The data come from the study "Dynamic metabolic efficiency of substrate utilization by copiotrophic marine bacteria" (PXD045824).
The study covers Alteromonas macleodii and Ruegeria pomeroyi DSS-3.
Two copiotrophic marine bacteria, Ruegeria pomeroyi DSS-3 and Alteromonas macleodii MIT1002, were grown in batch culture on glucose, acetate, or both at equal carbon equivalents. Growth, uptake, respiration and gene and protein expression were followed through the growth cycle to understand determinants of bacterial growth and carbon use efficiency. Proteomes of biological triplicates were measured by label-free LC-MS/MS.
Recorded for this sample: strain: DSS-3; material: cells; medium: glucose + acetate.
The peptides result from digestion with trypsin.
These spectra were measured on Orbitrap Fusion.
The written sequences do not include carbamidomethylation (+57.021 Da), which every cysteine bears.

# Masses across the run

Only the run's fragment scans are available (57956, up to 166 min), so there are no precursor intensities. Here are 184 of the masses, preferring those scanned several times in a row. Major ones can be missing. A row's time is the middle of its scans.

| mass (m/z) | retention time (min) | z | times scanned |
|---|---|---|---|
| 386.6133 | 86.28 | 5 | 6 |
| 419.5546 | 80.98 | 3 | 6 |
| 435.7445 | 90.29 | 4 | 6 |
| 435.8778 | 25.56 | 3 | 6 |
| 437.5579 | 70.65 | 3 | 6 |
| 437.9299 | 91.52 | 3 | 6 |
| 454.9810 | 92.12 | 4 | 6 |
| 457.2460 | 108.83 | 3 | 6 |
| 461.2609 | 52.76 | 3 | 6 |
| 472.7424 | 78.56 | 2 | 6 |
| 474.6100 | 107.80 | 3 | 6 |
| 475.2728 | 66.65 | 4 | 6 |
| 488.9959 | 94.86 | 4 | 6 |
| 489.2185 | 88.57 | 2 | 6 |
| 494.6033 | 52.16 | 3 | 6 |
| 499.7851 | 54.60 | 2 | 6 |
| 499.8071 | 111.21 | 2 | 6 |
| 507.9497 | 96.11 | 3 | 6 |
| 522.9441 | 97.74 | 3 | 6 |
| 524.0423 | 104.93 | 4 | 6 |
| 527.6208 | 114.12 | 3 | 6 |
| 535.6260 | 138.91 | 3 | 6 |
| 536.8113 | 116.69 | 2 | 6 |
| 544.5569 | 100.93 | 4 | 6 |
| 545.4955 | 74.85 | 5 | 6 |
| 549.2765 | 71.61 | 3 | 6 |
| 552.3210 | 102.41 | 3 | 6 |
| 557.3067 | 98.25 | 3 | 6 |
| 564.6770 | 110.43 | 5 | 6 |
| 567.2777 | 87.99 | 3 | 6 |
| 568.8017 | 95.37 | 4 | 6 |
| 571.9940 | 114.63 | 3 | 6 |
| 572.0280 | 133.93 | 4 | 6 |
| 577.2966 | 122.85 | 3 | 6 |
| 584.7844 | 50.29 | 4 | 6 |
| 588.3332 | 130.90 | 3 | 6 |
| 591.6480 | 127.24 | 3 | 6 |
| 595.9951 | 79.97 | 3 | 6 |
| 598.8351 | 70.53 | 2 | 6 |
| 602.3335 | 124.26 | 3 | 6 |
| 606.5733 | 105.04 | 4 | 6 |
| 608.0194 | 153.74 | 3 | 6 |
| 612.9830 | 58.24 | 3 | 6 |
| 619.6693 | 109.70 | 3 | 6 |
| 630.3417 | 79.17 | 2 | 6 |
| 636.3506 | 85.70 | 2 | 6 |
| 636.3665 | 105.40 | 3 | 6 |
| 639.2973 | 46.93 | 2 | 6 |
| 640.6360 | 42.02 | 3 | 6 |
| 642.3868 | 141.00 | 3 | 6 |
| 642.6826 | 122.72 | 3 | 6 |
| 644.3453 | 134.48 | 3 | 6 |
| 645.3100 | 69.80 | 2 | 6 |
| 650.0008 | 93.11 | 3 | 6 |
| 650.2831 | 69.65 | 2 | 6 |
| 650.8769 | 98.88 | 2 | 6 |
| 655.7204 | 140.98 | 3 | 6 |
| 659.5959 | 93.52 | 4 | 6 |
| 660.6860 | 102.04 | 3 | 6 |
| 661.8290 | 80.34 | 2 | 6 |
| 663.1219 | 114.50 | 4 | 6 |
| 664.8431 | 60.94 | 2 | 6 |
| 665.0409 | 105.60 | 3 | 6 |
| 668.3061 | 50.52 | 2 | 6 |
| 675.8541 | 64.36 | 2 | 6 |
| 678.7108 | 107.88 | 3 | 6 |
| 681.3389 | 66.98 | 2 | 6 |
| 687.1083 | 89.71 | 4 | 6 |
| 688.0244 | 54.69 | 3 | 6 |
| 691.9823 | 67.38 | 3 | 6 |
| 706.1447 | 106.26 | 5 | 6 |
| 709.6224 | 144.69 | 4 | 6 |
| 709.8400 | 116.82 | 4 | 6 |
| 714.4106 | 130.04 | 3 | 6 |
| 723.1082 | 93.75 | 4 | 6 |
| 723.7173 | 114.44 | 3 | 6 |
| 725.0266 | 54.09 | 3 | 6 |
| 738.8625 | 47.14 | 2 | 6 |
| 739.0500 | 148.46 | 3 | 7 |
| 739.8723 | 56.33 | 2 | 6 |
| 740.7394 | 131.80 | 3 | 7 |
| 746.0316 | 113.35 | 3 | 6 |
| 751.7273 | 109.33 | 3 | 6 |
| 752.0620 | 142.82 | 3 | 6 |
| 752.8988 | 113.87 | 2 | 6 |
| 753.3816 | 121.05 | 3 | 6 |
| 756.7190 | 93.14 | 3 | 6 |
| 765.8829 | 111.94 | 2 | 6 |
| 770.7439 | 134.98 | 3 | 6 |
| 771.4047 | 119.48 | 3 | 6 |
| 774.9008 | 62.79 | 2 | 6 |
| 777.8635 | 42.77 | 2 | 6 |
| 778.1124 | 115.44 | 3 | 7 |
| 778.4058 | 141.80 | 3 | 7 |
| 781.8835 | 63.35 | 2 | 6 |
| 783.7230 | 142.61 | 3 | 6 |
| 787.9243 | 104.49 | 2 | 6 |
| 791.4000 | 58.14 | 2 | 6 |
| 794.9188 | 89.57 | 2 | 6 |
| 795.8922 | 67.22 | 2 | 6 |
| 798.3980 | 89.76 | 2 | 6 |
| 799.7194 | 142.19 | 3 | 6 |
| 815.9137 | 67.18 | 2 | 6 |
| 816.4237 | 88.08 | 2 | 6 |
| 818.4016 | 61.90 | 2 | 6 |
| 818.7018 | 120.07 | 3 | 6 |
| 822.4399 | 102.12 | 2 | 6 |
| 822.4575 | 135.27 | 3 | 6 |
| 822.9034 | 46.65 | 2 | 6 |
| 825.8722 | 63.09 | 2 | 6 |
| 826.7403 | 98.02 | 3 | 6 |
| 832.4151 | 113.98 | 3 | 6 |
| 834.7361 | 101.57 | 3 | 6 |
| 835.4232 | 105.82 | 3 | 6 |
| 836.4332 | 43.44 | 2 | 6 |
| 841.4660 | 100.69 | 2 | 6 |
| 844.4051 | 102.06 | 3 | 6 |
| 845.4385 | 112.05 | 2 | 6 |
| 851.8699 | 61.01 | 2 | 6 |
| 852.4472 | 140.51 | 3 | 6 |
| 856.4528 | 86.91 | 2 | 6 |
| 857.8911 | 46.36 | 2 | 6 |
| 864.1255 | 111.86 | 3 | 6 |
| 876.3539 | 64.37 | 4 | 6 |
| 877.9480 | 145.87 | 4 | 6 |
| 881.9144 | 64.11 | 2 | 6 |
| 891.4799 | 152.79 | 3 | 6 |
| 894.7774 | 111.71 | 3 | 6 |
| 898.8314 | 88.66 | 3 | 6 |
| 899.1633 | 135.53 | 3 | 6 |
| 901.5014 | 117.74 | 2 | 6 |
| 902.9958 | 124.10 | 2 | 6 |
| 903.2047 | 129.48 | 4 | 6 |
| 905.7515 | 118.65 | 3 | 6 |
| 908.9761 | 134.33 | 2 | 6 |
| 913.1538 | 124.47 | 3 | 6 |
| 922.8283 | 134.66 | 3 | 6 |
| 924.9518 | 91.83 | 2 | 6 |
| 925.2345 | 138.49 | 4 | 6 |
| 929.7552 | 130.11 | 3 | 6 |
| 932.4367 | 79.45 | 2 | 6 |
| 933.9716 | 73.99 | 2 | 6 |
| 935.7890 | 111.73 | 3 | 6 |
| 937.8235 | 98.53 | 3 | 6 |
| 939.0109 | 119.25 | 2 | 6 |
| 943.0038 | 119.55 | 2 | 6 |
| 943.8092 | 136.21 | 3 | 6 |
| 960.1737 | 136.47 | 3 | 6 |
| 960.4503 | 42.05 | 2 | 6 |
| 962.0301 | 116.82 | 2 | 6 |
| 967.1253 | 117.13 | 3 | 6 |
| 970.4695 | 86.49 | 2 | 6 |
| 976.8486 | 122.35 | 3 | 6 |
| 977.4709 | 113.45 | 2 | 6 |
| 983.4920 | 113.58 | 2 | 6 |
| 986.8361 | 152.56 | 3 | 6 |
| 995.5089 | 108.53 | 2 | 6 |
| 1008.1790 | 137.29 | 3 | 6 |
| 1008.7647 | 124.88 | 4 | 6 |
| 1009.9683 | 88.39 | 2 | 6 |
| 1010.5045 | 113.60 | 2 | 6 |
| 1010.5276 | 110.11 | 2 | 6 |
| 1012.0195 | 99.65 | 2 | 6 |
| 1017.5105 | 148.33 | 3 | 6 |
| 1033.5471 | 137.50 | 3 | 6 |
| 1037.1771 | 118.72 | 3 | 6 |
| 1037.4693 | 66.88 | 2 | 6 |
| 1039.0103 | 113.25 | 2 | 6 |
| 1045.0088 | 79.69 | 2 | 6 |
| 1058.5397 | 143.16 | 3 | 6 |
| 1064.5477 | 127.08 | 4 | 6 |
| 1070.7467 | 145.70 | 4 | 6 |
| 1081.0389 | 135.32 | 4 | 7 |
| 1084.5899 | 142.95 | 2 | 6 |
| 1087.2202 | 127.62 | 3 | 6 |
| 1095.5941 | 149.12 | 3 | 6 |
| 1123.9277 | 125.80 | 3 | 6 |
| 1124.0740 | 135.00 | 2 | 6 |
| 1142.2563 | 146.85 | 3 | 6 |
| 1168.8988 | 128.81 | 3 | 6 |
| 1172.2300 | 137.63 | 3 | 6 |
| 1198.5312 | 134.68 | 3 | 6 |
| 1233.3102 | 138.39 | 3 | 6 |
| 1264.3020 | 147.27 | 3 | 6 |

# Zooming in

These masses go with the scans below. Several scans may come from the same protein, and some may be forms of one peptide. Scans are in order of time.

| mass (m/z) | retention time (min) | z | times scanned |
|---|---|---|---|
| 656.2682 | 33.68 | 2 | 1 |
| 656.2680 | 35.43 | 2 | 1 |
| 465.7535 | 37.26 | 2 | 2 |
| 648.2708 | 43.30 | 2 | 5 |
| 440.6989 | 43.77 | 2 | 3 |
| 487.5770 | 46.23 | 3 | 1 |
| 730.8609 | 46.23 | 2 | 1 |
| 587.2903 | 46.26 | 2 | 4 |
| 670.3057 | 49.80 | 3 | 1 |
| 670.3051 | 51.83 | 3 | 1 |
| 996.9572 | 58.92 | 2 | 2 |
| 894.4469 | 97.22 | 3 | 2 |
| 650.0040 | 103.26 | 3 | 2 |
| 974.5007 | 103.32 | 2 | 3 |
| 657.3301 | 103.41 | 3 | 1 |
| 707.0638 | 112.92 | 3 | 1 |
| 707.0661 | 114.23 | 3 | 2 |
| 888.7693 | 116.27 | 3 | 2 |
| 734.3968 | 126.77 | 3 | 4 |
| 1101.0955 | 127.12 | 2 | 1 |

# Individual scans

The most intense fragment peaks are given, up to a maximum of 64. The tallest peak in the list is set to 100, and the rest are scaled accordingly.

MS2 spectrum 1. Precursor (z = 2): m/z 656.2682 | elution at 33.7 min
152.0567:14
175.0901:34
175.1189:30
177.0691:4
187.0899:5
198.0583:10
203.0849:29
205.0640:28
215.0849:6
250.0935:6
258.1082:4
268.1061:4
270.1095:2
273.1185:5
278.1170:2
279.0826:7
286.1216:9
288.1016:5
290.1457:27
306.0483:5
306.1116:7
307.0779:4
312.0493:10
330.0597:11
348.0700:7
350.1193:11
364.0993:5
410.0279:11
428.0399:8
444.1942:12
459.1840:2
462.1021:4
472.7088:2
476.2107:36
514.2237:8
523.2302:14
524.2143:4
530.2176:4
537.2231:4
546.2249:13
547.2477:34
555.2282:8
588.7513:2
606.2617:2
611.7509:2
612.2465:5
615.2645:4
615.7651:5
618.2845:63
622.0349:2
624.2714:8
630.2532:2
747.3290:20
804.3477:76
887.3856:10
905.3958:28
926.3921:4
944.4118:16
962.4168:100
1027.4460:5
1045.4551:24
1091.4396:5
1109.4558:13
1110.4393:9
Peaks accounted for: y10 at 962.4168, y8 at 804.3477, y6 at 618.2845, y4 at 476.2107, y5 at 547.2477, a2 at 175.0901, y1 at 175.1189, b2 at 203.0849, y9 at 905.3958, int(M(+15.99)G) at 205.0640, y2 at 290.1457, y11-CH4SO at 1045.4551, y7 at 747.3290, y10-H2O at 944.4118, y11-CH4SO 2+ at 523.2302, y11-H2O 2+ at 546.2249, y11 at 1109.4558, y9-H2O 2+ at 444.1942, b3 at 350.1193, y9-H2O at 887.3856, b3-CH4SO at 286.1216, y11 2+ at 555.2282, p-CH4SO 2+ at 624.2714, int(M(+15.99)GT) at 306.1116, int(MM(+15.99)) at 279.0826, int(M(+15.99)GT-H2O) at 288.1016, y11-H2O at 1091.4396, y2-NH3 at 273.1185, int(M(+15.99)G-CO) at 177.0691, y5-NH3 at 530.2176, int(GEA) at 258.1082, y4-NH3 at 459.1840, y12-H2O 2+ at 611.7509, b7-CH4SO at 630.2532, y10-H2O 2+ at 472.7088
Peptide candidates:
1. AMM(+15.99)GTGEAAGEDR | very strong, 99%

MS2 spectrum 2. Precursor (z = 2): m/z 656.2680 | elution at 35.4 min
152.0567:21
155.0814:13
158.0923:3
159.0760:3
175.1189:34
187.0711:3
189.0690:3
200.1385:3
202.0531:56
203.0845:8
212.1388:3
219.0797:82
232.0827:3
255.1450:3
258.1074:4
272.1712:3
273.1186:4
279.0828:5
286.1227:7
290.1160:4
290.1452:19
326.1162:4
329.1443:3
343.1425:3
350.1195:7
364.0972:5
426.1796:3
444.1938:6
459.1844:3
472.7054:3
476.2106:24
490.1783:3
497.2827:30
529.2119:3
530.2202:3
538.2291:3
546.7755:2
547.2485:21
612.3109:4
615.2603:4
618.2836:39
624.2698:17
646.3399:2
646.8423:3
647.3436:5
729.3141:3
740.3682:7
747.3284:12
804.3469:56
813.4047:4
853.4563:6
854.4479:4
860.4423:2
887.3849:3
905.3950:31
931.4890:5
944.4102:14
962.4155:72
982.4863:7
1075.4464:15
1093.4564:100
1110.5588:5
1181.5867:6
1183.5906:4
The same precursor as scan 1, but 2 min later. A modification may sit on another residue here, which would move the fragments between the two sites. Recurring here: scan 1's y2, y4, y5, y6, y7, y8, y9 and y10.
Peaks accounted for: y11 at 1093.4564, b2 at 219.0797, y10 at 962.4155, y8 at 804.3469, y6 at 618.2836, y1 at 175.1189, y9 at 905.3950, y4 at 476.2106, y5 at 547.2485, y2 at 290.1452, p-CH4SO 2+ at 624.2698, y11-H2O at 1075.4464, y10-H2O at 944.4102, b2-CH4SO at 155.0814, y7 at 747.3284, b3 at 350.1195, b3-CH4SO at 286.1227, y9-H2O 2+ at 444.1938, int(M(+15.99)M) at 279.0828, int(GEA) at 258.1074, int(MGT) at 290.1160, y2-NH3 at 273.1186, b4-CH4SO at 343.1425, y11-H2O 2+ at 538.2291, y9-H2O at 887.3849, y5-NH3 at 530.2202, y4-NH3 at 459.1844, b5-H2O at 490.1783, int(GEAA) at 329.1443, int(GE) at 187.0711, int(GT) at 159.0760, y10-H2O 2+ at 472.7054, y1-NH3 at 158.0923, int(MG) at 189.0690, y7-H2O at 729.3141
Peptide candidates:
1. AM(+15.99)MGTGEAAGEDR | very strong, 99%
Further peaks fit a co-eluting peptide: KAQELQDGPAPR (2+, m/z 655.35): b2 at 200.1385, y2 at 272.1712, y5 at 497.2827, y6 at 612.3109, y7 at 740.3682, b7 at 813.4047, y8 at 853.4563, y10 at 1110.5588, y11 at 1181.5867

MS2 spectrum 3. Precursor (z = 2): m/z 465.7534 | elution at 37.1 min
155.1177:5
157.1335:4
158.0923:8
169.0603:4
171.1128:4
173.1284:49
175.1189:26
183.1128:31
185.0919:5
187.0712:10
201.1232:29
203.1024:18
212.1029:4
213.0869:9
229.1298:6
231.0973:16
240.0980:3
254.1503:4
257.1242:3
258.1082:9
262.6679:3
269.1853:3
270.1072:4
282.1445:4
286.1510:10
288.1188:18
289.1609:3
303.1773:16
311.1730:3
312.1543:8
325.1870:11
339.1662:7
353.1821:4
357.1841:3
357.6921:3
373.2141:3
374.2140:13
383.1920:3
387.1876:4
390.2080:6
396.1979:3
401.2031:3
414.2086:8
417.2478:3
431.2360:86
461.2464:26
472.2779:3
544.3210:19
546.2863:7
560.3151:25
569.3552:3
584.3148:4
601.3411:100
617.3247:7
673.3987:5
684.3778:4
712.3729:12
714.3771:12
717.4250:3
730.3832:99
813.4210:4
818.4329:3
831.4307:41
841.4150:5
Peaks accounted for: y7 at 601.3411, y8 at 730.3832, y5 at 431.2360, a2 at 173.1284, y9 at 831.4307, b2-H2O at 183.1128, b2 at 201.1232, y1 at 175.1189, y6 at 544.3210, int(TE-CO) at 203.1024, int(TEG) at 288.1188, int(TE) at 231.0973, y3 at 303.1773, y4 at 374.2140, y8-H2O at 712.3729, int(EG) at 187.0712, y3-NH3 at 286.1510, int(TE-H2O) at 213.0869, y1-NH3 at 158.0923, b3-H2O at 312.1543, y5-NH3 at 414.2086, y2-NH3 at 229.1298, y9-H2O at 813.4210, int(EG-H2O) at 169.0603, y7-NH3 at 584.3148, int(TEG-H2O) at 270.1072, int(GL) at 171.1128, b4 at 387.1876, y4-NH3 at 357.1841, int(TEGL) at 401.2031, int(GAGA) at 257.1242
Peptide candidates:
1. VTEGLGAGAR | very strong, 99%
Further peaks fit a co-eluting peptide: RKAVNDPAELER (3+, m/z 466.59): y3 at 417.2478, y4 at 546.2863, b5 at 569.3552, y5 at 617.3247, b6 at 684.3778, y6 at 714.3771

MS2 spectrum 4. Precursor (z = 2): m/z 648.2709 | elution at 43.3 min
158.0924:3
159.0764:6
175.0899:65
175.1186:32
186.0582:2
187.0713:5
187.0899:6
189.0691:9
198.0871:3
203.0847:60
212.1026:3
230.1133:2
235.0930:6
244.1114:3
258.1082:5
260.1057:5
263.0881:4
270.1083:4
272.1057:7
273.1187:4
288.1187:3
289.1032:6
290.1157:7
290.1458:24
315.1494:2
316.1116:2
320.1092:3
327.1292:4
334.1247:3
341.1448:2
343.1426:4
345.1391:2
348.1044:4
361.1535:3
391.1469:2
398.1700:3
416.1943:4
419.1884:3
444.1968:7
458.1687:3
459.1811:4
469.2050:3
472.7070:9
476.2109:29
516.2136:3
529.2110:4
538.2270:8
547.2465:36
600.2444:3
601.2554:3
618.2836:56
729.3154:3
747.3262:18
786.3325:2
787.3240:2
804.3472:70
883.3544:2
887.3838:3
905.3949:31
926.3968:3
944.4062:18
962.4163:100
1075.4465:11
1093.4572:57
Against scan 2, the neutral mass is about 15.99 Da lighter. Shared peaks include scan 2's y4, y5, y6, y7, y8, y9, y10 and y11. Shifted by that mass: that scan's b2 to 203.0847, b3 to 334.1247.
Peaks accounted for: y10 at 962.4163, y8 at 804.3472, a2 at 175.0899, b2 at 203.0847, y11 at 1093.4572, y6 at 618.2836, y5 at 547.2465, y1 at 175.1186, y9 at 905.3949, y4 at 476.2109, y2 at 290.1458, y10-H2O at 944.4062, y7 at 747.3262, y11-H2O at 1075.4465, y10-H2O 2+ at 472.7070, int(MG) at 189.0691, y11-H2O 2+ at 538.2270, y9-H2O 2+ at 444.1968, int(MGT) at 290.1157, int(MGT-H2O) at 272.1057, int(MM-CO) at 235.0930, int(GT) at 159.0764, int(GE) at 187.0713, int(GEA) at 258.1082, y2-NH3 at 273.1187, int(MM) at 263.0881, y4-NH3 at 459.1811, int(TGE-H2O) at 270.1083, y7-H2O at 729.3154, y3 at 419.1884, y6-NH3 at 601.2554, int(MMG) at 320.1092, y9-H2O at 887.3838, b3 at 334.1247, y1-NH3 at 158.0924, int(TGE) at 288.1187, y8-H2O at 786.3325, y8-NH3 at 787.3240, b4 at 391.1469, int(GTGE) at 345.1391, b3-H2O at 316.1116
Peptide candidates:
1. AMMGTGEAAGEDR | very strong, 99%

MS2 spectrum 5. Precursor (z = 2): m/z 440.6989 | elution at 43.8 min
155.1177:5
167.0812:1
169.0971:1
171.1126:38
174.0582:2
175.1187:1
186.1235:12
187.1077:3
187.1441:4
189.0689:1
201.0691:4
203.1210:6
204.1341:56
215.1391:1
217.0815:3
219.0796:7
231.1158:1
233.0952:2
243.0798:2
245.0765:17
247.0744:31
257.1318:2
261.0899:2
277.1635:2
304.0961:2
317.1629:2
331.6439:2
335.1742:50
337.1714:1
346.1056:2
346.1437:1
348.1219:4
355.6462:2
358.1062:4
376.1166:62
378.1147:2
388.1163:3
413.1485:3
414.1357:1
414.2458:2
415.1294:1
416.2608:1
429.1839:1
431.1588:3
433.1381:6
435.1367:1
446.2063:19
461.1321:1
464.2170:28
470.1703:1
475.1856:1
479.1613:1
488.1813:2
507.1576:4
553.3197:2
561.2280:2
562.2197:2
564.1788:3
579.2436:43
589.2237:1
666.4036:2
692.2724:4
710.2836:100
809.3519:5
Peaks accounted for: y6 at 710.2836, int(MDE) at 376.1166, y2 at 204.1341, y3 at 335.1742, y5 at 579.2436, b2 at 171.1126, int(MD) at 247.0744, y4 at 464.2170, y4-H2O at 446.2063, int(DE) at 245.0765, y2-H2O at 186.1235, int(MD-CO) at 219.0796, int(VM-CO) at 203.1210, int(DEMG) at 433.1381, y7 at 809.3519, int(MDEM) at 507.1576, y6-H2O at 692.2724, int(MDE-H2O) at 358.1062, int(DE-CO) at 217.0815, y2-NH3 at 187.1077, y5-H2O at 561.2280, int(EM) at 261.0899, int(EM-H2O) at 243.0798, int(EM-CO) at 233.0952, y5-NH3 at 562.2197, y6 2+ at 355.6462, y3-H2O at 317.1629, int(MG) at 189.0689, int(VM) at 231.1158, int(VMDE) at 475.1856, int(VMD) at 346.1437
Peptide candidates:
1. AVMDEMGK | very strong, 99%

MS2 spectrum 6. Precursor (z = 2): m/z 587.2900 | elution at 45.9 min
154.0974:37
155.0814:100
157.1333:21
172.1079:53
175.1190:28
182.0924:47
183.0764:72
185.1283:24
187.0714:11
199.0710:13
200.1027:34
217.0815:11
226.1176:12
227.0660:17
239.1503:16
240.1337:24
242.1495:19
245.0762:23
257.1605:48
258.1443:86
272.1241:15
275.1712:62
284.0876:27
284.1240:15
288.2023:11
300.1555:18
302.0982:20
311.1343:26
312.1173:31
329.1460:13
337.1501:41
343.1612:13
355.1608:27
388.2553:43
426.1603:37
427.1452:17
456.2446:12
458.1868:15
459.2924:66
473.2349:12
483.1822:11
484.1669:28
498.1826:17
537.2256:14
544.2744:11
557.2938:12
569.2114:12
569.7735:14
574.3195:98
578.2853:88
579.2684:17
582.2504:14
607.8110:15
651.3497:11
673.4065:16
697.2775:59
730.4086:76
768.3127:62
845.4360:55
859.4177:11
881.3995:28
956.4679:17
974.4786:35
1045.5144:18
Peaks accounted for: y5 at 574.3195, p-H2O 2+ at 578.2853, y2-NH3 at 258.1443, y7 at 730.4086, b2-NH3 at 183.0764, y4 at 459.2924, b8-H2O at 768.3127, y2 at 275.1712, b7-H2O at 697.2775, y8 at 845.4360, a2 at 172.1079, y2-H2O at 257.1605, b2-H2O at 182.0924, y3 at 388.2553, b4-H2O at 426.1603, y9 at 974.4786, b2 at 200.1027, b3-NH3 at 312.1173, b5-NH3 at 484.1669, b9-H2O at 881.3995, int(EDG-H2O) at 284.0876, b3-H2O at 311.1343, int(AL) at 185.1283, int(ED) at 245.0762, int(AL-CO) at 157.1333, int(EDG) at 302.0982, int(LQ) at 242.1495, int(DAL) at 300.1555, y10 at 1045.5144, int(ED-H2O) at 227.0660, y9-H2O at 956.4679, b4-NH3 at 427.1452, int(DGV) at 272.1241, b6-H2O at 582.2504, b3 at 329.1460, int(GVDA) at 343.1612, y5-NH3 at 557.2938, b5-H2O at 483.1822, int(DA) at 187.0714, int(ED-CO) at 217.0815
Peptide candidates:
1. QAEDGVDALQK | very strong, 99%

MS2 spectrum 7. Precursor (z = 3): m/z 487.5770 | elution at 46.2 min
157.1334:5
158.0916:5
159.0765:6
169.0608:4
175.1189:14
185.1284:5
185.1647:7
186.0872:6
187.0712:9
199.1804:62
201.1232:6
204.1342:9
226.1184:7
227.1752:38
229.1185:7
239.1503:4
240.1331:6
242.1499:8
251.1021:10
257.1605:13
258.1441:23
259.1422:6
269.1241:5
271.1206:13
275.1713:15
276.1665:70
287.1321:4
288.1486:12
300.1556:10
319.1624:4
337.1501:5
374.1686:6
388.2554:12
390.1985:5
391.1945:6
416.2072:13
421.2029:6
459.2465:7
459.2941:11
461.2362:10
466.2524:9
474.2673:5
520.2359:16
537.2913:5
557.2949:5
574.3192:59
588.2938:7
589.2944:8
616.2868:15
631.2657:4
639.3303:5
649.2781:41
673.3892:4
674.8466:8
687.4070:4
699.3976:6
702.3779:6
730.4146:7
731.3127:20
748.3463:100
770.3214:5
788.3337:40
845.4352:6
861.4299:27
Relative to scan 6, this peptide measures about 287.14 Da heavier. Recurring here: that scan's y2, y3, y4, y5, y7 and y8. Shifted by that mass: that scan's b3 to 616.2868 (b5 here).
Peaks accounted for: y5 at 574.3192, b7 at 788.3337, y2-NH3 at 258.1441, b6 at 731.3127, y2 at 275.1713, b5 at 616.2868, b3 at 416.2072, b2-NH3 at 271.1206, y2-H2O at 257.1605, b2 at 288.1486, y3 at 388.2554, y4 at 459.2941, int(DAL) at 300.1556, y7 at 730.4146, a5 at 588.2938, y8 at 845.4352, y5-NH3 at 557.2949, b7-H2O at 770.3214, y6 at 673.3892
Peptide candidates:
1. MRQAEDGVDALQK | very strong, 99%
Further peaks fit a co-eluting peptide: ILVEEDTR (2+, m/z 487.76): y1 at 175.1189, b2 at 227.1752, y2 at 276.1665, y3 at 391.1945, y4 at 520.2359, y5 at 649.2781, y6 at 748.3463, y7 at 861.4299

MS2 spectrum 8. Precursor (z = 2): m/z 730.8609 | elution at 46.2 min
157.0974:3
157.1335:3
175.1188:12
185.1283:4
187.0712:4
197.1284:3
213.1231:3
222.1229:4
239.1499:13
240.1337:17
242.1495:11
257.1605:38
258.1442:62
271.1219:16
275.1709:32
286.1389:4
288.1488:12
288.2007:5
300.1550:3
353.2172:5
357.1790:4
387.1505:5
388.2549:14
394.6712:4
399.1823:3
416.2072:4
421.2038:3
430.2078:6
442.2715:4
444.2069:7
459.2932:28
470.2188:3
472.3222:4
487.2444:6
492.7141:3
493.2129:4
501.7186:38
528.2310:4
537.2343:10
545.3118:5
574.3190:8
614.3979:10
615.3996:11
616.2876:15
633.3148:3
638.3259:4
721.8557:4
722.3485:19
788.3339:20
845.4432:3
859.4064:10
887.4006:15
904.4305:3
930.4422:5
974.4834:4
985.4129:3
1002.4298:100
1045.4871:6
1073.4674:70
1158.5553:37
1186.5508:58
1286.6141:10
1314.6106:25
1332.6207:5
Same neutral mass as scan 7, at another charge and at about the same time. The peaks in common include that scan's b3, b5, b7, y2, y3, y4, y5 and y8.
Peaks accounted for: b9 at 1002.4298, b10 at 1073.4674, y2-NH3 at 258.1442, b11 at 1186.5508, y2-H2O at 257.1605, b9 2+ at 501.7186, a11 at 1158.5553, y2 at 275.1709, y4 at 459.2932, b12 at 1314.6106, b7 at 788.3339, p-NH3 2+ at 722.3485, b2-NH3 at 271.1219, b5 at 616.2876, b8 at 887.4006, y3 at 388.2549, b2 at 288.1488, int(LQ) at 242.1495, a12 at 1286.6141, b10 2+ at 537.2343, a8 at 859.4064, y5 at 574.3190, b8 2+ at 444.2069, b4 at 487.2444, int(DGVD) at 387.1505, b3 at 416.2072, b7 2+ at 394.6712, int(AL) at 185.1283, y9 at 974.4834, int(VDA) at 286.1389, b10-H2O 2+ at 528.2310, int(DA) at 187.0712, b9-H2O 2+ M+1 at 493.2129, p-H2O 2+ at 721.8557, b4-NH3 at 470.2188, int(AL-CO) at 157.1335, int(DAL) at 300.1550, b3-NH3 at 399.1823, b9-H2O 2+ at 492.7141, y8 at 845.4432, int(GV) at 157.0974, b9-NH3 at 985.4129
Peptide candidates:
1. MRQAEDGVDALQK | very strong, 99%

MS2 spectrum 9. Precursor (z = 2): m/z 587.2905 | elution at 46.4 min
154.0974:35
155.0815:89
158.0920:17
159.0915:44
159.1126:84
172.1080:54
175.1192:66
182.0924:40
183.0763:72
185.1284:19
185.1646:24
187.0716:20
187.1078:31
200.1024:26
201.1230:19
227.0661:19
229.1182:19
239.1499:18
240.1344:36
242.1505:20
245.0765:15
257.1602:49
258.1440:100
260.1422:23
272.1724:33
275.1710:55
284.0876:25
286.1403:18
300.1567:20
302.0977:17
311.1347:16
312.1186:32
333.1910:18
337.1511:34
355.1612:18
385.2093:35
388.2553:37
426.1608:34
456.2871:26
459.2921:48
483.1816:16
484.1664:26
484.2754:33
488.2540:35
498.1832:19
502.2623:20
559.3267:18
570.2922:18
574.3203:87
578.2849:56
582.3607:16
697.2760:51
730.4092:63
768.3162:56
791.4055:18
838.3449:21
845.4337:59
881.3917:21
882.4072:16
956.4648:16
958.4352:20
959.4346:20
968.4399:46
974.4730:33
The same precursor as scan 6. The peaks in common include scan 6's b2, y2, y3, y4, y5, y7, y8 and y9.
Peaks accounted for: y2-NH3 at 258.1440, y5 at 574.3203, b2-NH3 at 183.0763, y7 at 730.4092, y8 at 845.4337, b8-H2O at 768.3162, p-H2O 2+ at 578.2849, y2 at 275.1710, a2 at 172.1080, b7-H2O at 697.2760, y2-H2O at 257.1602, y4 at 459.2921, b2-H2O at 182.0924, y3 at 388.2553, b4-H2O at 426.1608, y9 at 974.4730, b3-NH3 at 312.1186, b2 at 200.1024, b5-NH3 at 484.1664, int(EDG-H2O) at 284.0876, b9-H2O at 881.3917, int(LQ) at 242.1505, int(DA) at 187.0716, int(DAL) at 300.1567, int(AL) at 185.1284, int(ED-H2O) at 227.0661, int(VDA) at 286.1403, int(EDG) at 302.0977, y9-H2O at 956.4648, b3-H2O at 311.1347, b5-H2O at 483.1816, int(ED) at 245.0765
Peptide candidates:
1. QAEDGVDALQK | very strong, 99%

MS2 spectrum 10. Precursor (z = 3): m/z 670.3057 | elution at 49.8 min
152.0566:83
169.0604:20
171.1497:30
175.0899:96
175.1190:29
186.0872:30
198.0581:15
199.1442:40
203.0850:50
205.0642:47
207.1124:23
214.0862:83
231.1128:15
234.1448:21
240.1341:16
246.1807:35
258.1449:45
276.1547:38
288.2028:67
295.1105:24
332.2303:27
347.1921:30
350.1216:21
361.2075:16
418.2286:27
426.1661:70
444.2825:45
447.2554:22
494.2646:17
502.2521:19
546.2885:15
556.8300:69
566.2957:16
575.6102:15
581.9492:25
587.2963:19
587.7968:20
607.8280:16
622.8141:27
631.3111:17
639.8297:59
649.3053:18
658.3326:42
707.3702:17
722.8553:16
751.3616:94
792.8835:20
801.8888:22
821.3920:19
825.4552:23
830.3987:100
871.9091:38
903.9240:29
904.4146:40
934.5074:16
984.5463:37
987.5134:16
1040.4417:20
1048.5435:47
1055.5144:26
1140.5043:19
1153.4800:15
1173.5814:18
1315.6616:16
Against scan 1, this peptide measures about 697.37 Da heavier. The peaks in common include scan 1's b2 and b3. Moved by the same mass, divided by the ion's charge: scan 1's y2 to 987.5134 (y9 here), y4 to 1173.5814 (y11 here), y6 to 1315.6616 (y13 here), y11 2+ to 903.9240 (y18 2+ here).
Peaks accounted for: y17 2+ at 830.3987, a2 at 175.0899, y15 2+ at 751.3616, b2 at 203.0850, y2-H2O at 258.1449, y13 2+ at 658.3326, y2 at 276.1547, y3 at 347.1921, y18 2+ at 903.9240, y4 at 418.2286, y12 2+ at 622.8141, y16 2+ at 801.8888, b3 at 350.1216, y16-H2O 2+ at 792.8835, y11 2+ M+1 at 587.7968, y11 2+ at 587.2963, y17-H2O 2+ at 821.3920, y11 at 1173.5814, y9 2+ at 494.2646, y14 2+ at 722.8553, y13 at 1315.6616, y9 at 987.5134, y5 at 546.2885
Peptide candidates:
1. AMM(+15.99)GTGEAAGEDRAVQAAEK | very strong, 99%

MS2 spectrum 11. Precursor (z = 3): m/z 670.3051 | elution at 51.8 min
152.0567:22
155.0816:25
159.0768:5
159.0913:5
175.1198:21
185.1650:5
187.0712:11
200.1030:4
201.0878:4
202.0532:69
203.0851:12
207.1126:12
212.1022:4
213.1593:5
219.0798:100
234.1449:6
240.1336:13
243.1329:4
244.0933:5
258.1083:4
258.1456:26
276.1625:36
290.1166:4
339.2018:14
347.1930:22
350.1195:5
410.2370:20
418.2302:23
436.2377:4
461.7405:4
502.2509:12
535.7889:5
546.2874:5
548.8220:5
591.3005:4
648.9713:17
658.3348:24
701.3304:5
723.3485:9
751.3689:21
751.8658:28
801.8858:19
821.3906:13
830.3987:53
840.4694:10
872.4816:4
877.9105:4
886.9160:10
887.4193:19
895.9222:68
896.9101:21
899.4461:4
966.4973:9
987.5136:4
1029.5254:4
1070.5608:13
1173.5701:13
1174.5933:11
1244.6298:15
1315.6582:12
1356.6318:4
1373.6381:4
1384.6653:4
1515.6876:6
The same precursor as scan 10, but 2 min later. A modification may sit on another residue here, which would move the fragments between the two sites. The peaks in common include scan 10's y5, y9, y11, y13, y13 2+, y15 2+, y16 2+ and y17 2+.
Peaks accounted for: b2 at 219.0798, y18 2+ at 895.9222, y17 2+ at 830.3987, y15 2+ M+1 at 751.8658, y2-H2O at 258.1456, b2-CH4SO at 155.0816, y13 2+ at 658.3348, y4 at 418.2302, y3 at 347.1930, y15 2+ at 751.3689, y16 2+ at 801.8858, y18-NH3 2+ at 887.4193, p-CH4SO 3+ at 648.9713, y12 at 1244.6298, y11 at 1173.5701, y17-H2O 2+ at 821.3906, y13 at 1315.6582, int(GE) at 187.0712, y18-H2O 2+ at 886.9160, int(GT) at 159.0768, b3 at 350.1195, y5 at 546.2874, y8 at 872.4816, int(GEA) at 258.1083, int(EA) at 201.0878, y9 at 987.5136, int(QA) at 200.1030, int(MGT) at 290.1166
Peptide candidates:
1. AM(+15.99)MGTGEAAGEDRAVQAAEK | very strong, 99%

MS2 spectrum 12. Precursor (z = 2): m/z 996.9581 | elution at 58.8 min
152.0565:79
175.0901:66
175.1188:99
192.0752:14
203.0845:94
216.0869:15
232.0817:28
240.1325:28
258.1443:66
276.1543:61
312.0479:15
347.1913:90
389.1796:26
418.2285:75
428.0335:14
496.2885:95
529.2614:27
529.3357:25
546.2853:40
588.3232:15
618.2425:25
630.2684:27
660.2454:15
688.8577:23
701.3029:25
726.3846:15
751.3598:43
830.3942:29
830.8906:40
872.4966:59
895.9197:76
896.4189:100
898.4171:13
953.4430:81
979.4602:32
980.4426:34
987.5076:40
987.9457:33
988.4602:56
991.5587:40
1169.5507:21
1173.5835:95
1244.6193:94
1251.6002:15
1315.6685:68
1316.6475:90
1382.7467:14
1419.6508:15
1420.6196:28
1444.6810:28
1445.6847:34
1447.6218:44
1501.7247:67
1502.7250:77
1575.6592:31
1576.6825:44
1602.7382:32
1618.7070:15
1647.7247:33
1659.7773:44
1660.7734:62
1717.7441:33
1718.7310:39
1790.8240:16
Relative to scan 11, the neutral mass is about 15.99 Da lighter. The peaks in common include scan 11's y8, y9, y11, y12, y13, y15 2+, y17 2+ and y18 2+. Moved by the same mass: that scan's b2 to 203.0845.
Peaks accounted for: y18 2+ M+1 at 896.4189, y11 at 1173.5835, y12 at 1244.6193, b2 at 203.0845, y3 at 347.1913, y15 M+1 at 1502.7250, y18 2+ at 895.9197, y4 at 418.2285, y13 at 1315.6685, y15 at 1501.7247, a2 at 175.0901, y2-H2O at 258.1443, y17 M+1 at 1660.7734, y2 at 276.1543, y8 at 872.4966, p-NH3 2+ at 988.4602, y17 at 1659.7773, b15 at 1447.6218, y15 2+ at 751.3598, y5 at 546.2853, y9 at 987.5076, y17 2+ M+1 at 830.8906, y14 M+1 at 1445.6847, b18 at 1717.7441, p-H2O 2+ at 987.9457, b16 at 1575.6592, y17 2+ at 830.3942, y14 at 1444.6810, y5-NH3 at 529.2614, b13-H2O 2+ at 630.2684, y18 at 1790.8240, b7-H2O at 660.2454
Peptide candidates:
1. AMMGTGEAAGEDRAVQAAEK | very strong, 99%

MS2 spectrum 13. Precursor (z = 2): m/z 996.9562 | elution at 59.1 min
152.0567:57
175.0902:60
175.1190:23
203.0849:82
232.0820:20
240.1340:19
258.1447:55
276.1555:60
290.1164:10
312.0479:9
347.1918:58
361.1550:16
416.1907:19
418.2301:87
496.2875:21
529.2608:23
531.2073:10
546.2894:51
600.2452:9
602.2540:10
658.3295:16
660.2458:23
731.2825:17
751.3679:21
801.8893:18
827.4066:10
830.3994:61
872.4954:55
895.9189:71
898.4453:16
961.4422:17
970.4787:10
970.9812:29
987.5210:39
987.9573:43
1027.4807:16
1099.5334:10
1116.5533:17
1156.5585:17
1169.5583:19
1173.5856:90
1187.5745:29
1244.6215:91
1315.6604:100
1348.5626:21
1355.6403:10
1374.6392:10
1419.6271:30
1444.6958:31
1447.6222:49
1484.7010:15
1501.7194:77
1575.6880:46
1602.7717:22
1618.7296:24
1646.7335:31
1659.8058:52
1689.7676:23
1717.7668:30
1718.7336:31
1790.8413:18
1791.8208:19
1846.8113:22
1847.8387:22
Same precursor as scan 12 and at about the same time. Shared peaks include scan 12's y13, y14, y15, y15 2+, y17, y17 2+, y18 and y18 2+.
Peaks accounted for: y13 at 1315.6604, y12 at 1244.6215, y11 at 1173.5856, y4 at 418.2301, b2 at 203.0849, y15 at 1501.7194, y18 2+ at 895.9189, y17 2+ at 830.3994, a2 at 175.0902, y2 at 276.1555, y3 at 347.1918, y8 at 872.4954, y2-H2O at 258.1447, y17 at 1659.8058, y5 at 546.2894, b15 at 1447.6222, b16 at 1575.6880, p-H2O 2+ at 987.9573, y9 at 987.5210, y14 at 1444.6958, b17 at 1646.7335, a15 at 1419.6271, b18 at 1717.7668, a17 at 1618.7296, y5-NH3 at 529.2608, b7-H2O at 660.2458, a18 at 1689.7676, b19 at 1846.8113, y16 at 1602.7717, y15 2+ at 751.3679, b14 at 1348.5626, y18 at 1790.8413, y16 2+ at 801.8893, y19 2+ at 961.4422, b8-H2O at 731.2825, y10 at 1116.5533, y11-NH3 at 1156.5585, y13 2+ at 658.3295, y15-NH3 at 1484.7010, y10-NH3 at 1099.5334, b6-H2O at 531.2073, int(MGT) at 290.1164
Peptide candidates:
1. AMMGTGEAAGEDRAVQAAEK | very strong, 99%

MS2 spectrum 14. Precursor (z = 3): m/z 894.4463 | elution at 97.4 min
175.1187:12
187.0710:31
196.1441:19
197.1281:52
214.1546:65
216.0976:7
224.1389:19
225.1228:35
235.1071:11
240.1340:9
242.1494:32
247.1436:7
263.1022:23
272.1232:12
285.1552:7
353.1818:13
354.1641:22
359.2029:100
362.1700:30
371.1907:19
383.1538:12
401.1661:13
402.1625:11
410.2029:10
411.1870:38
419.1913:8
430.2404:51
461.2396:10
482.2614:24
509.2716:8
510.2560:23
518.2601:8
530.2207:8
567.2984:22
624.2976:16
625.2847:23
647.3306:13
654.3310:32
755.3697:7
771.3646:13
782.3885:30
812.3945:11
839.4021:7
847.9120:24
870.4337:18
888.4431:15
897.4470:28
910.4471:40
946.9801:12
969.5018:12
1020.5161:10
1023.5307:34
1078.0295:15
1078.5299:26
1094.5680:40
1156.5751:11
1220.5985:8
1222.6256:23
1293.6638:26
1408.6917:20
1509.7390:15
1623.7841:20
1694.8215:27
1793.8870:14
Peaks accounted for: y3 at 359.2029, a2 at 214.1546, y4 at 430.2404, y10 at 1094.5680, y8 at 910.4471, b4-NH3 at 411.1870, b2-NH3 at 225.1228, y9 at 1023.5307, y6 at 654.3310, b2 at 242.1494, int(EG) at 187.0710, int(VDF) at 362.1700, y7 at 782.3885, y17 2+ at 897.4470, y16 at 1694.8215, y20 2+ M+1 at 1078.5299, y12 at 1293.6638, y16 2+ at 847.9120, int(DF) at 263.1022, y11 at 1222.6256, b5-NH3 at 510.2560, b6-NH3 at 625.2847, b3-NH3 at 354.1641, y5 at 567.2984, y15 at 1623.7841, y13 at 1408.6917, b2-H2O at 224.1389, b3 at 371.1907, b8-H2O at 870.4337, b6-H2O at 624.2976, y20 2+ at 1078.0295, y14 at 1509.7390, b8 at 888.4431, y17 at 1793.8870, y12 2+ at 647.3306, int(EGVD) at 401.1661, b3-H2O at 353.1818, b7-H2O at 771.3646, y1 at 175.1187, int(GVD) at 272.1232, y18 2+ at 946.9801, b9-H2O at 969.5018, int(DF-CO) at 235.1071, y15 2+ at 812.3945, int(ANTD) at 402.1625, int(VDFV) at 461.2396, y19 2+ at 1020.5161, b4-H2O at 410.2029, int(GVDF) at 419.1913, y23 2+ at 1220.5985, b5-H2O at 509.2716, int(FV) at 247.1436, y14 2+ at 755.3697, y16-NH3 2+ at 839.4021, int(NT) at 216.0976, int(VAN) at 285.1552
Peptide candidates:
1. QLEGVDFVVANTDAQALQQSHAPSR | very strong, 99%

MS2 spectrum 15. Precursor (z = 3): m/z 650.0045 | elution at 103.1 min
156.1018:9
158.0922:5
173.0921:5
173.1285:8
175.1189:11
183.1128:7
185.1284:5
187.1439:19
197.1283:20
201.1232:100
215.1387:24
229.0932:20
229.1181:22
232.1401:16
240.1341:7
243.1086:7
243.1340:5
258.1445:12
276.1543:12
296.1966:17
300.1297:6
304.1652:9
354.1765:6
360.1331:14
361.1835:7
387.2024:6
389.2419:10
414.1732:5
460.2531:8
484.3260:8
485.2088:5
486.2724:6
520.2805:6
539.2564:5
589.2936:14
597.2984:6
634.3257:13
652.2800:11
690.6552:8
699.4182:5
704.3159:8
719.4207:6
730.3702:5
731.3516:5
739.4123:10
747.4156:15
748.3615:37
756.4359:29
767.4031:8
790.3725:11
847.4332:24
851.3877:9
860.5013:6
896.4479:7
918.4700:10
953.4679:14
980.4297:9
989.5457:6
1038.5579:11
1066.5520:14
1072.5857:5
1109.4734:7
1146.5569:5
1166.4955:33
Peaks accounted for: y6 at 748.3615, y7 at 847.4332, b2 at 215.1387, b2-H2O at 197.1283, int(GGN) at 229.0932, a2 at 187.1439, b3-H2O at 296.1966, int(NNM) at 360.1331, y5 at 634.3257, y2-H2O at 258.1445, y2 at 276.1543, y3 at 389.2419, y8 at 918.4700, int(VFG) at 304.1652, int(GNA) at 243.1086, y4 at 520.2805, int(AGGN) at 300.1297, y11 at 1146.5569
Peptide candidates:
1. ITVFGVGGAGGNAVNNMIEK | strong, 90%
Further peaks fit a co-eluting peptide: DILADLRPDDGIHGEEFDEVEGR (4+, m/z 650.06): y1 at 175.1189, b2 at 229.1181, y2 at 232.1401, y3 at 361.1835, y4 at 460.2531, y5 at 589.2936, y6 at 704.3159, y7 at 851.3877, y8 at 980.4297, y9 at 1109.4734, y10 at 1166.4955

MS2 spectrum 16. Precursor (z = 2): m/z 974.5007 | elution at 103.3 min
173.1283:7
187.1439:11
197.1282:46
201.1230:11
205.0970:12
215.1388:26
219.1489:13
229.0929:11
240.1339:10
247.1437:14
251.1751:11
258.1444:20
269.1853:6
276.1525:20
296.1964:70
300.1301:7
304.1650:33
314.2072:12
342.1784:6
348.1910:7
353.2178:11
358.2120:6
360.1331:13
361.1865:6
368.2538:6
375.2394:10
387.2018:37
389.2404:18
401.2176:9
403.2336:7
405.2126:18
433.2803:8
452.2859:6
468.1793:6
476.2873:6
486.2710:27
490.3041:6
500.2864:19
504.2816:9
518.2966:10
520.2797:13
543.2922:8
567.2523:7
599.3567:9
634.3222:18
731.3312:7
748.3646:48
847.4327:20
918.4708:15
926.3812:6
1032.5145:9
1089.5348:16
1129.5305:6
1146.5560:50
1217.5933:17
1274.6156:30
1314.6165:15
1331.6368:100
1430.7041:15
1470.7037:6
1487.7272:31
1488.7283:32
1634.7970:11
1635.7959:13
The same neutral mass as scan 15, in a different charge state and at about the same time. The peaks in common include scan 15's y2, y3, y4, y5, y6, y7, y8 and y11.
Peaks accounted for: y14 at 1331.6368, b3-H2O at 296.1964, y11 at 1146.5560, y6 at 748.3646, b2-H2O at 197.1282, int(VFG) at 304.1650, y16 M+1 at 1488.7283, y16 at 1487.7272, y13 at 1274.6156, b2 at 215.1388, y2-H2O at 258.1444, y2 at 276.1525, y7 at 847.4327, b5-H2O at 500.2864, y3 at 389.2404, y5 at 634.3222, int(TVFG) at 405.2126, y12 at 1217.5933, y10 at 1089.5348, y8 at 918.4708, y14-NH3 at 1314.6165, y15 at 1430.7041, int(VF) at 247.1437, y17 M+1 at 1635.7959, y4 at 520.2797, int(NNM) at 360.1331, int(VF-CO) at 219.1489, int(FG) at 205.0970, b3 at 314.2072, int(TV) at 201.1230, y17 at 1634.7970, a2 at 187.1439, int(NN) at 229.0929, b5 at 518.2966, y9 at 1032.5145, b6-H2O at 599.3567, int(VFGV) at 403.2336, int(AGGN) at 300.1301, int(TV-CO) at 173.1283, int(TVF) at 348.1910, a5 at 490.3041, int(GNAV) at 342.1784, y11-NH3 at 1129.5305, int(FGVG) at 361.1865, y16-NH3 at 1470.7037
Peptide candidates:
1. ITVFGVGGAGGNAVNNMIEK | very strong, 99%

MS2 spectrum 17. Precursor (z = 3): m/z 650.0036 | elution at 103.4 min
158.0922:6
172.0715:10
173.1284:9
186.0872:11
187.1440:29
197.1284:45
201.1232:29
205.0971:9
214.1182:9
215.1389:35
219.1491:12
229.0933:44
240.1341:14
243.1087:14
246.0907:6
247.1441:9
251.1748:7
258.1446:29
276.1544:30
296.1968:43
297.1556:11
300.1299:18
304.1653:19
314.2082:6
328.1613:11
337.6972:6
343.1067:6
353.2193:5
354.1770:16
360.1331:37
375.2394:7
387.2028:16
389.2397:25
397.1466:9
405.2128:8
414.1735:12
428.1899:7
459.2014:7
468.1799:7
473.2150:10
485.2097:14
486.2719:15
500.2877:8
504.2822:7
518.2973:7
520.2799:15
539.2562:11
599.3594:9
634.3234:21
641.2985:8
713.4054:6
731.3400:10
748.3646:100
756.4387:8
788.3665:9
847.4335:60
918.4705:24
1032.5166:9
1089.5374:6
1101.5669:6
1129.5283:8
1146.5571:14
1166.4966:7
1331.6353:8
The same neutral mass as scan 16, in a different charge state and at about the same time. Recurring here: scan 16's y5, y6, y7, y8, y9, y10, y11 and y14.
Peaks accounted for: y6 at 748.3646, y7 at 847.4335, b2-H2O at 197.1284, int(NN) at 229.0933, b3-H2O at 296.1968, int(NNM) at 360.1331, b2 at 215.1389, y2 at 276.1544, a2 at 187.1440, y2-H2O at 258.1446, int(TV) at 201.1232, y3 at 389.2397, y8 at 918.4705, y5 at 634.3234, int(VFG) at 304.1653, int(AGGN) at 300.1299, y4 at 520.2799, y11 at 1146.5571, int(GNA) at 243.1087, int(VF-CO) at 219.1491, int(VNN) at 328.1613, int(NA) at 186.0872, y6-NH3 at 731.3400, int(NNMI) at 473.2150, int(GN) at 172.0715, int(TV-CO) at 173.1284, int(VN) at 214.1182, int(VF) at 247.1441, int(FG) at 205.0971, y9 at 1032.5166, b6-H2O at 599.3594, b5-H2O at 500.2877, y14 at 1331.6353, int(TVFG) at 405.2128, y11-NH3 at 1129.5283, b5 at 518.2973, int(VNNM) at 459.2014, y10 at 1089.5374, b13 at 1101.5669, int(NA-CO) at 158.0922, b3 at 314.2082, int(NM) at 246.0907
Peptide candidates:
1. ITVFGVGGAGGNAVNNMIEK | very strong, 99%

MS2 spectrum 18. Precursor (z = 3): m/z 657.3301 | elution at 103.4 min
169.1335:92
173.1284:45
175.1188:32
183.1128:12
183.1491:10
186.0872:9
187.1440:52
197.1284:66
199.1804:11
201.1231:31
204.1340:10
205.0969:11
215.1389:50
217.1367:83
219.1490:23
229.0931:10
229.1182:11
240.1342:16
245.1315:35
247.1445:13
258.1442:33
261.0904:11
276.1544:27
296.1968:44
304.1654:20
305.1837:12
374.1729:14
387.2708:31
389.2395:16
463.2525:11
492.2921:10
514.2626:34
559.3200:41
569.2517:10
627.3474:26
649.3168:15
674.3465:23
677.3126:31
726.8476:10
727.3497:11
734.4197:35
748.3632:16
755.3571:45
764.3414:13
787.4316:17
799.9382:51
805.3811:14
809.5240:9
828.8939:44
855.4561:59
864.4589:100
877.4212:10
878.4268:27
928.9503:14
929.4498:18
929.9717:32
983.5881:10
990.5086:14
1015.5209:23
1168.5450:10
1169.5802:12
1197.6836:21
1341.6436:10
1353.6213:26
Peaks accounted for: nothing assigned
Peptide candidates: unassigned

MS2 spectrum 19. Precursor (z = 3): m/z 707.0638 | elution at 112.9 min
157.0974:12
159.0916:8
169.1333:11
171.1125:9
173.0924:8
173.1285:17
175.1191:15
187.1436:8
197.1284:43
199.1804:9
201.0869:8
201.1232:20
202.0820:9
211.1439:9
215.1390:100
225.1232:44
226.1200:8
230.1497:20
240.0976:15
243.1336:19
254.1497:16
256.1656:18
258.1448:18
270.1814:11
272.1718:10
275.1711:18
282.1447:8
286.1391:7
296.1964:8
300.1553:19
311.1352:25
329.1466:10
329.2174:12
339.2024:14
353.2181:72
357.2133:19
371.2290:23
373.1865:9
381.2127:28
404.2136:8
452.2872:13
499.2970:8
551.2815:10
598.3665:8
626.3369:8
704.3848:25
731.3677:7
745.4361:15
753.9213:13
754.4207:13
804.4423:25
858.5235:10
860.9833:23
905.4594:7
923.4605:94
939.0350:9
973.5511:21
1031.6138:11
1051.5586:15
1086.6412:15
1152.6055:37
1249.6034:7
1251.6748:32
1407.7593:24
Peaks accounted for: a2 at 215.1390, y8 at 923.4605, b2-H2O at 225.1232, y10 at 1152.6055, y11 at 1251.6748, b4-H2O at 381.2127, y13 2+ at 704.3848, y15 2+ at 804.4423, y13 at 1407.7593, y16 2+ at 860.9833, int(GVLT) at 371.2290, int(TK) at 230.1497, y2-NH3 at 201.1232, b2 at 243.1336, int(TVGV) at 357.2133, b3 at 300.1553, y3-NH3 at 258.1448, y3 at 275.1711, int(VGV) at 256.1656, y9 at 1051.5586, y14 2+ M+1 at 754.4207, y14 2+ at 753.9213, int(VTK) at 329.2174, int(GV) at 157.0974, int(LGV) at 270.1814, y5 at 551.2815, y18 2+ at 939.0350, int(PFQ) at 373.1865, int(LG) at 171.1125, y4 at 404.2136, y11 2+ at 626.3369, b3-H2O at 282.1447, y8-H2O at 905.4594
Peptide candidates:
1. ELGVLTVGVVTKPFQFEGAK | very strong, 99%

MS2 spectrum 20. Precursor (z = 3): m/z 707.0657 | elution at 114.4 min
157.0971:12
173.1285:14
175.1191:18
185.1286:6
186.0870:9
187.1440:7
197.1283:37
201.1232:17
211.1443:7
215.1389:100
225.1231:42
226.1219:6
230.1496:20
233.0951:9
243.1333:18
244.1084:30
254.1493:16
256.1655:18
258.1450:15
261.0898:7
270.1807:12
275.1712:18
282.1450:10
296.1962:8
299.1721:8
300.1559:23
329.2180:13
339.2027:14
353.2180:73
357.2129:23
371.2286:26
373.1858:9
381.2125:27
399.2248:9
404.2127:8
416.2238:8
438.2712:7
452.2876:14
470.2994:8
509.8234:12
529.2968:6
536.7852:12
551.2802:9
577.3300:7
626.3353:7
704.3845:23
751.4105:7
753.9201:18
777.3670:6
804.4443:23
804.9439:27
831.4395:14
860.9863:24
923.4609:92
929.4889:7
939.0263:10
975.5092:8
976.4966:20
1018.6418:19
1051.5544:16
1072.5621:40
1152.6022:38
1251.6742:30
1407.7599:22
The same precursor as scan 19. The peaks in common include that scan's y11, y11 2+, y13, y13 2+, y14 2+, y15 2+, y16 2+ and y18 2+.
Peaks accounted for: a2 at 215.1389, y8 at 923.4609, b2-H2O at 225.1231, y10 at 1152.6022, y11 at 1251.6742, y15 2+ M+1 at 804.9439, b4-H2O at 381.2125, a4 at 371.2286, y16 2+ at 860.9863, y15 2+ at 804.4443, y13 2+ at 704.3845, b3 at 300.1559, int(TVGV) at 357.2129, y13 at 1407.7599, int(TK) at 230.1496, y3 at 275.1712, int(VGV) at 256.1655, y14 2+ at 753.9201, b2 at 243.1333, y2-NH3 at 201.1232, y9 at 1051.5544, y3-NH3 at 258.1450, int(VTK) at 329.2180, int(LGV) at 270.1807, int(GV) at 157.0971, y18 2+ at 939.0263, b3-H2O at 282.1450, y5 at 551.2802, int(PFQ) at 373.1858, b4 at 399.2248, y4 at 404.2127, y11 2+ at 626.3353
Peptide candidates:
1. ELGVLTVGVVTKPFQFEGAK | very strong, 99%

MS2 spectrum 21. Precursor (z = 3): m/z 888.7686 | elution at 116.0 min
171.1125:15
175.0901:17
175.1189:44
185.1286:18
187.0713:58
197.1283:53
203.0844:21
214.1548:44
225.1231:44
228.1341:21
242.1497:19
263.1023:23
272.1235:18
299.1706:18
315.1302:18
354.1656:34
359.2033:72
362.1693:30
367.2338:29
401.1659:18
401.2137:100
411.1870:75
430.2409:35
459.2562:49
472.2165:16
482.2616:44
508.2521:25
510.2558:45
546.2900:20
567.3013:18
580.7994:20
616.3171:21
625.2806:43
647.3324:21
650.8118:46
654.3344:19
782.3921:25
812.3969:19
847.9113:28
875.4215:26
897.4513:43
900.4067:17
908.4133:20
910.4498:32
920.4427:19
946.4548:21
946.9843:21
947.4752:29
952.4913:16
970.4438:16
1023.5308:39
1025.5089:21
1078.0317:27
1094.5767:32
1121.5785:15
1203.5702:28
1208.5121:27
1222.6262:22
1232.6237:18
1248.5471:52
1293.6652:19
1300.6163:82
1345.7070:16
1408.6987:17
Relative to scan 14, the neutral mass is about 17.03 Da lighter. Shared peaks include that scan's y12, y12 2+, y13, y15 2+, y16 2+, y17 2+, y18 2+ and y20 2+. Shifted by that mass: scan 14's b2 to 225.1231, b3 to 354.1656.
Peaks accounted for: b4 at 411.1870, y3 at 359.2033, int(EG) at 187.0713, a2 at 197.1283, b5 at 510.2558, y1 at 175.1189, int(LQ-CO) at 214.1548, b2 at 225.1231, a5 at 482.2616, b6 at 625.2806, y17 2+ at 897.4513, y9 at 1023.5308, y4 at 430.2409, b3 at 354.1656, y10 at 1094.5767, y8 at 910.4498, int(VDF) at 362.1693, y16 2+ at 847.9113, y20 2+ at 1078.0317, y7 at 782.3921, int(DF) at 263.1023, y11 at 1222.6262, y18 2+ at 946.9843, y12 2+ at 647.3324, y6 at 654.3344, y15 2+ at 812.3969, y12 at 1293.6652, int(LQ) at 242.1497, int(DAQ) at 315.1302, int(EGVD) at 401.1659, int(AL) at 185.1286, y5 at 567.3013, int(GVD) at 272.1235, y13 at 1408.6987, int(VA) at 171.1125
Peptide candidates:
1. (-17.03)-QLEGVDFVVANTDAQALQQSHAPSR | very strong, 99%

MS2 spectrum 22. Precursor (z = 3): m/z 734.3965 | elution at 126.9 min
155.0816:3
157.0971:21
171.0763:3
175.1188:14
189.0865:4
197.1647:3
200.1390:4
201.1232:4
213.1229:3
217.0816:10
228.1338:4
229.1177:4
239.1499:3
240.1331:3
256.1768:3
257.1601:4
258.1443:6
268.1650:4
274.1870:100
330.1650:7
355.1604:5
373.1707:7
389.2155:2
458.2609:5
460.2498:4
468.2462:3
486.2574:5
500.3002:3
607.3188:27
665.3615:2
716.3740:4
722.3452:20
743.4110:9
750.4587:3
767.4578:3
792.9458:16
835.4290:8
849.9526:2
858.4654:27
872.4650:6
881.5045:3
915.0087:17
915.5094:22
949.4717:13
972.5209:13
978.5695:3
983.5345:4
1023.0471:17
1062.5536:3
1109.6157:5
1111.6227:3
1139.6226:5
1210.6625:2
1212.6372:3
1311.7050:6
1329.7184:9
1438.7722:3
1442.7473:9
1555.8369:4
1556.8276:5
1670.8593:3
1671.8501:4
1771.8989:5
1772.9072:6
Peaks accounted for: y2 at 274.1870, y15 2+ at 858.4654, y5 at 607.3188, y16 2+ M+1 at 915.5094, b2 at 157.0971, y6 at 722.3452, y16 2+ at 915.0087, y18 2+ at 1023.0471, y14 2+ at 792.9458, y1 at 175.1188, y17 2+ at 972.5209, y8 at 949.4717, int(TD) at 217.0816, y12 at 1329.7184, y13 2+ at 743.4110, y7 at 835.4290, b4 at 373.1707, int(TDL) at 330.1650, b3 at 258.1443, y12-H2O at 1311.7050, b8 at 872.4650, b5 at 486.2574, b11 at 1139.6226, b4-H2O at 355.1604, a5 at 458.2609, int(PGL) at 268.1650, y4 at 460.2498, y2-NH3 at 257.1601, int(IN-CO) at 200.1390, int(IN) at 228.1338, int(VT) at 201.1232, int(TD-CO) at 189.0865, int(DL) at 229.1177, a11 at 1111.6227, int(PG) at 155.0816, y9 at 1062.5536, b5-H2O at 468.2462, b3-H2O at 240.1331, y2-H2O at 256.1768, int(LMVR) at 500.3002, y12 2+ at 665.3615, y3 at 389.2155, y15-NH3 2+ at 849.9526
Peptide candidates:
1. GVTDLMVRPGLINLDFADVR | very strong, 99%

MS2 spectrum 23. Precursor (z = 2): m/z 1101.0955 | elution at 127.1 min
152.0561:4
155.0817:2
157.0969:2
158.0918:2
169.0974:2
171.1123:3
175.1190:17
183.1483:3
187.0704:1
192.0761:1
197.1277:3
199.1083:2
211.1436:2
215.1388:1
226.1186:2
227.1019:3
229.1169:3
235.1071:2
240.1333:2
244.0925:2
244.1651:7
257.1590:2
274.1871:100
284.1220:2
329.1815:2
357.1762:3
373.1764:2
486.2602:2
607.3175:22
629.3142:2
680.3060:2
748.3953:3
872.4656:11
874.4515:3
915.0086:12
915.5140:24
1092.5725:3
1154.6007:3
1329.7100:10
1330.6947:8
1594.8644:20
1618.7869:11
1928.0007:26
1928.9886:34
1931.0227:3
The same neutral mass as scan 22, in a different charge state and at about the same time. The peaks in common include that scan's b4, b5, b8, y1, y2, y5, y12 and y16 2+.
Peaks accounted for: y2 at 274.1871, b18 M+1 at 1928.9886, b18 at 1928.0007, y16 2+ M+1 at 915.5140, y5 at 607.3175, b15 at 1594.8644, y1 at 175.1190, y16 2+ at 915.0086, b8 at 872.4656, y12 at 1329.7100, p-NH3 2+ at 1092.5725, int(DL) at 229.1169, int(GL) at 171.1123, b4 at 373.1764, b5 at 486.2602, int(PG) at 155.0817, y2-NH3 at 257.1590, y1-NH3 at 158.0918, b2 at 157.0969, b3-H2O at 240.1333, int(AD) at 187.0704
Peptide candidates:
1. GVTDLMVRPGLINLDFADVR | strong, 90%

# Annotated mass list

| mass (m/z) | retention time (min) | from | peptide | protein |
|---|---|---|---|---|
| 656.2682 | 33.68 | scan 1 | AMM(+15.99)GTGEAAGEDR | ftsZ |
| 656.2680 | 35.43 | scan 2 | AM(+15.99)MGTGEAAGEDR | ftsZ |
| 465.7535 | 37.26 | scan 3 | VTEGLGAGAR | ftsZ |
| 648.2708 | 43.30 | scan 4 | AMMGTGEAAGEDR | ftsZ |
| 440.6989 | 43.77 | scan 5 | AVMDEMGK | ftsZ |
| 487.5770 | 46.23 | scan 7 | MRQAEDGVDALQK | ftsZ |
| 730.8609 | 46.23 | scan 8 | MRQAEDGVDALQK | ftsZ |
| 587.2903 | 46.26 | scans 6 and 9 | QAEDGVDALQK | ftsZ |
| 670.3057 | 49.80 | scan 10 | AMM(+15.99)GTGEAAGEDRAVQAAEK | ftsZ |
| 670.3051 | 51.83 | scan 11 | AM(+15.99)MGTGEAAGEDRAVQAAEK | ftsZ |
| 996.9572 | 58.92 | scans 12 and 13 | AMMGTGEAAGEDRAVQAAEK | ftsZ |
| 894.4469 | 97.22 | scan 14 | QLEGVDFVVANTDAQALQQSHAPSR | ftsZ |
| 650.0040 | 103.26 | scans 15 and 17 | ITVFGVGGAGGNAVNNMIEK | ftsZ |
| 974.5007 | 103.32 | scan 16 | ITVFGVGGAGGNAVNNMIEK | ftsZ |
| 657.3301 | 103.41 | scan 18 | unlabelled | - |
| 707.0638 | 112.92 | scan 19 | ELGVLTVGVVTKPFQFEGAK | ftsZ |
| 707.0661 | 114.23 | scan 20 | ELGVLTVGVVTKPFQFEGAK | ftsZ |
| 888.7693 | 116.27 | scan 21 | (-17.03)-QLEGVDFVVANTDAQALQQSHAPSR | ftsZ |
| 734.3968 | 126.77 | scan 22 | GVTDLMVRPGLINLDFADVR | ftsZ |
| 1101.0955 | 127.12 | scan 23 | GVTDLMVRPGLINLDFADVR | ftsZ |

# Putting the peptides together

- Scans 1, 2, 3, 4, 5, 6, 7, 8, 9, 10, 11, 12, 13, 14, 15, 16, 17, 19, 20, 21, 22 and 23: 10 peptides of Cell division protein FtsZ (ftsZ, Q5LU54). These scans cover residues 17-61, 68-77, 126-145, 147-159 and 199-246 of its 542 residues.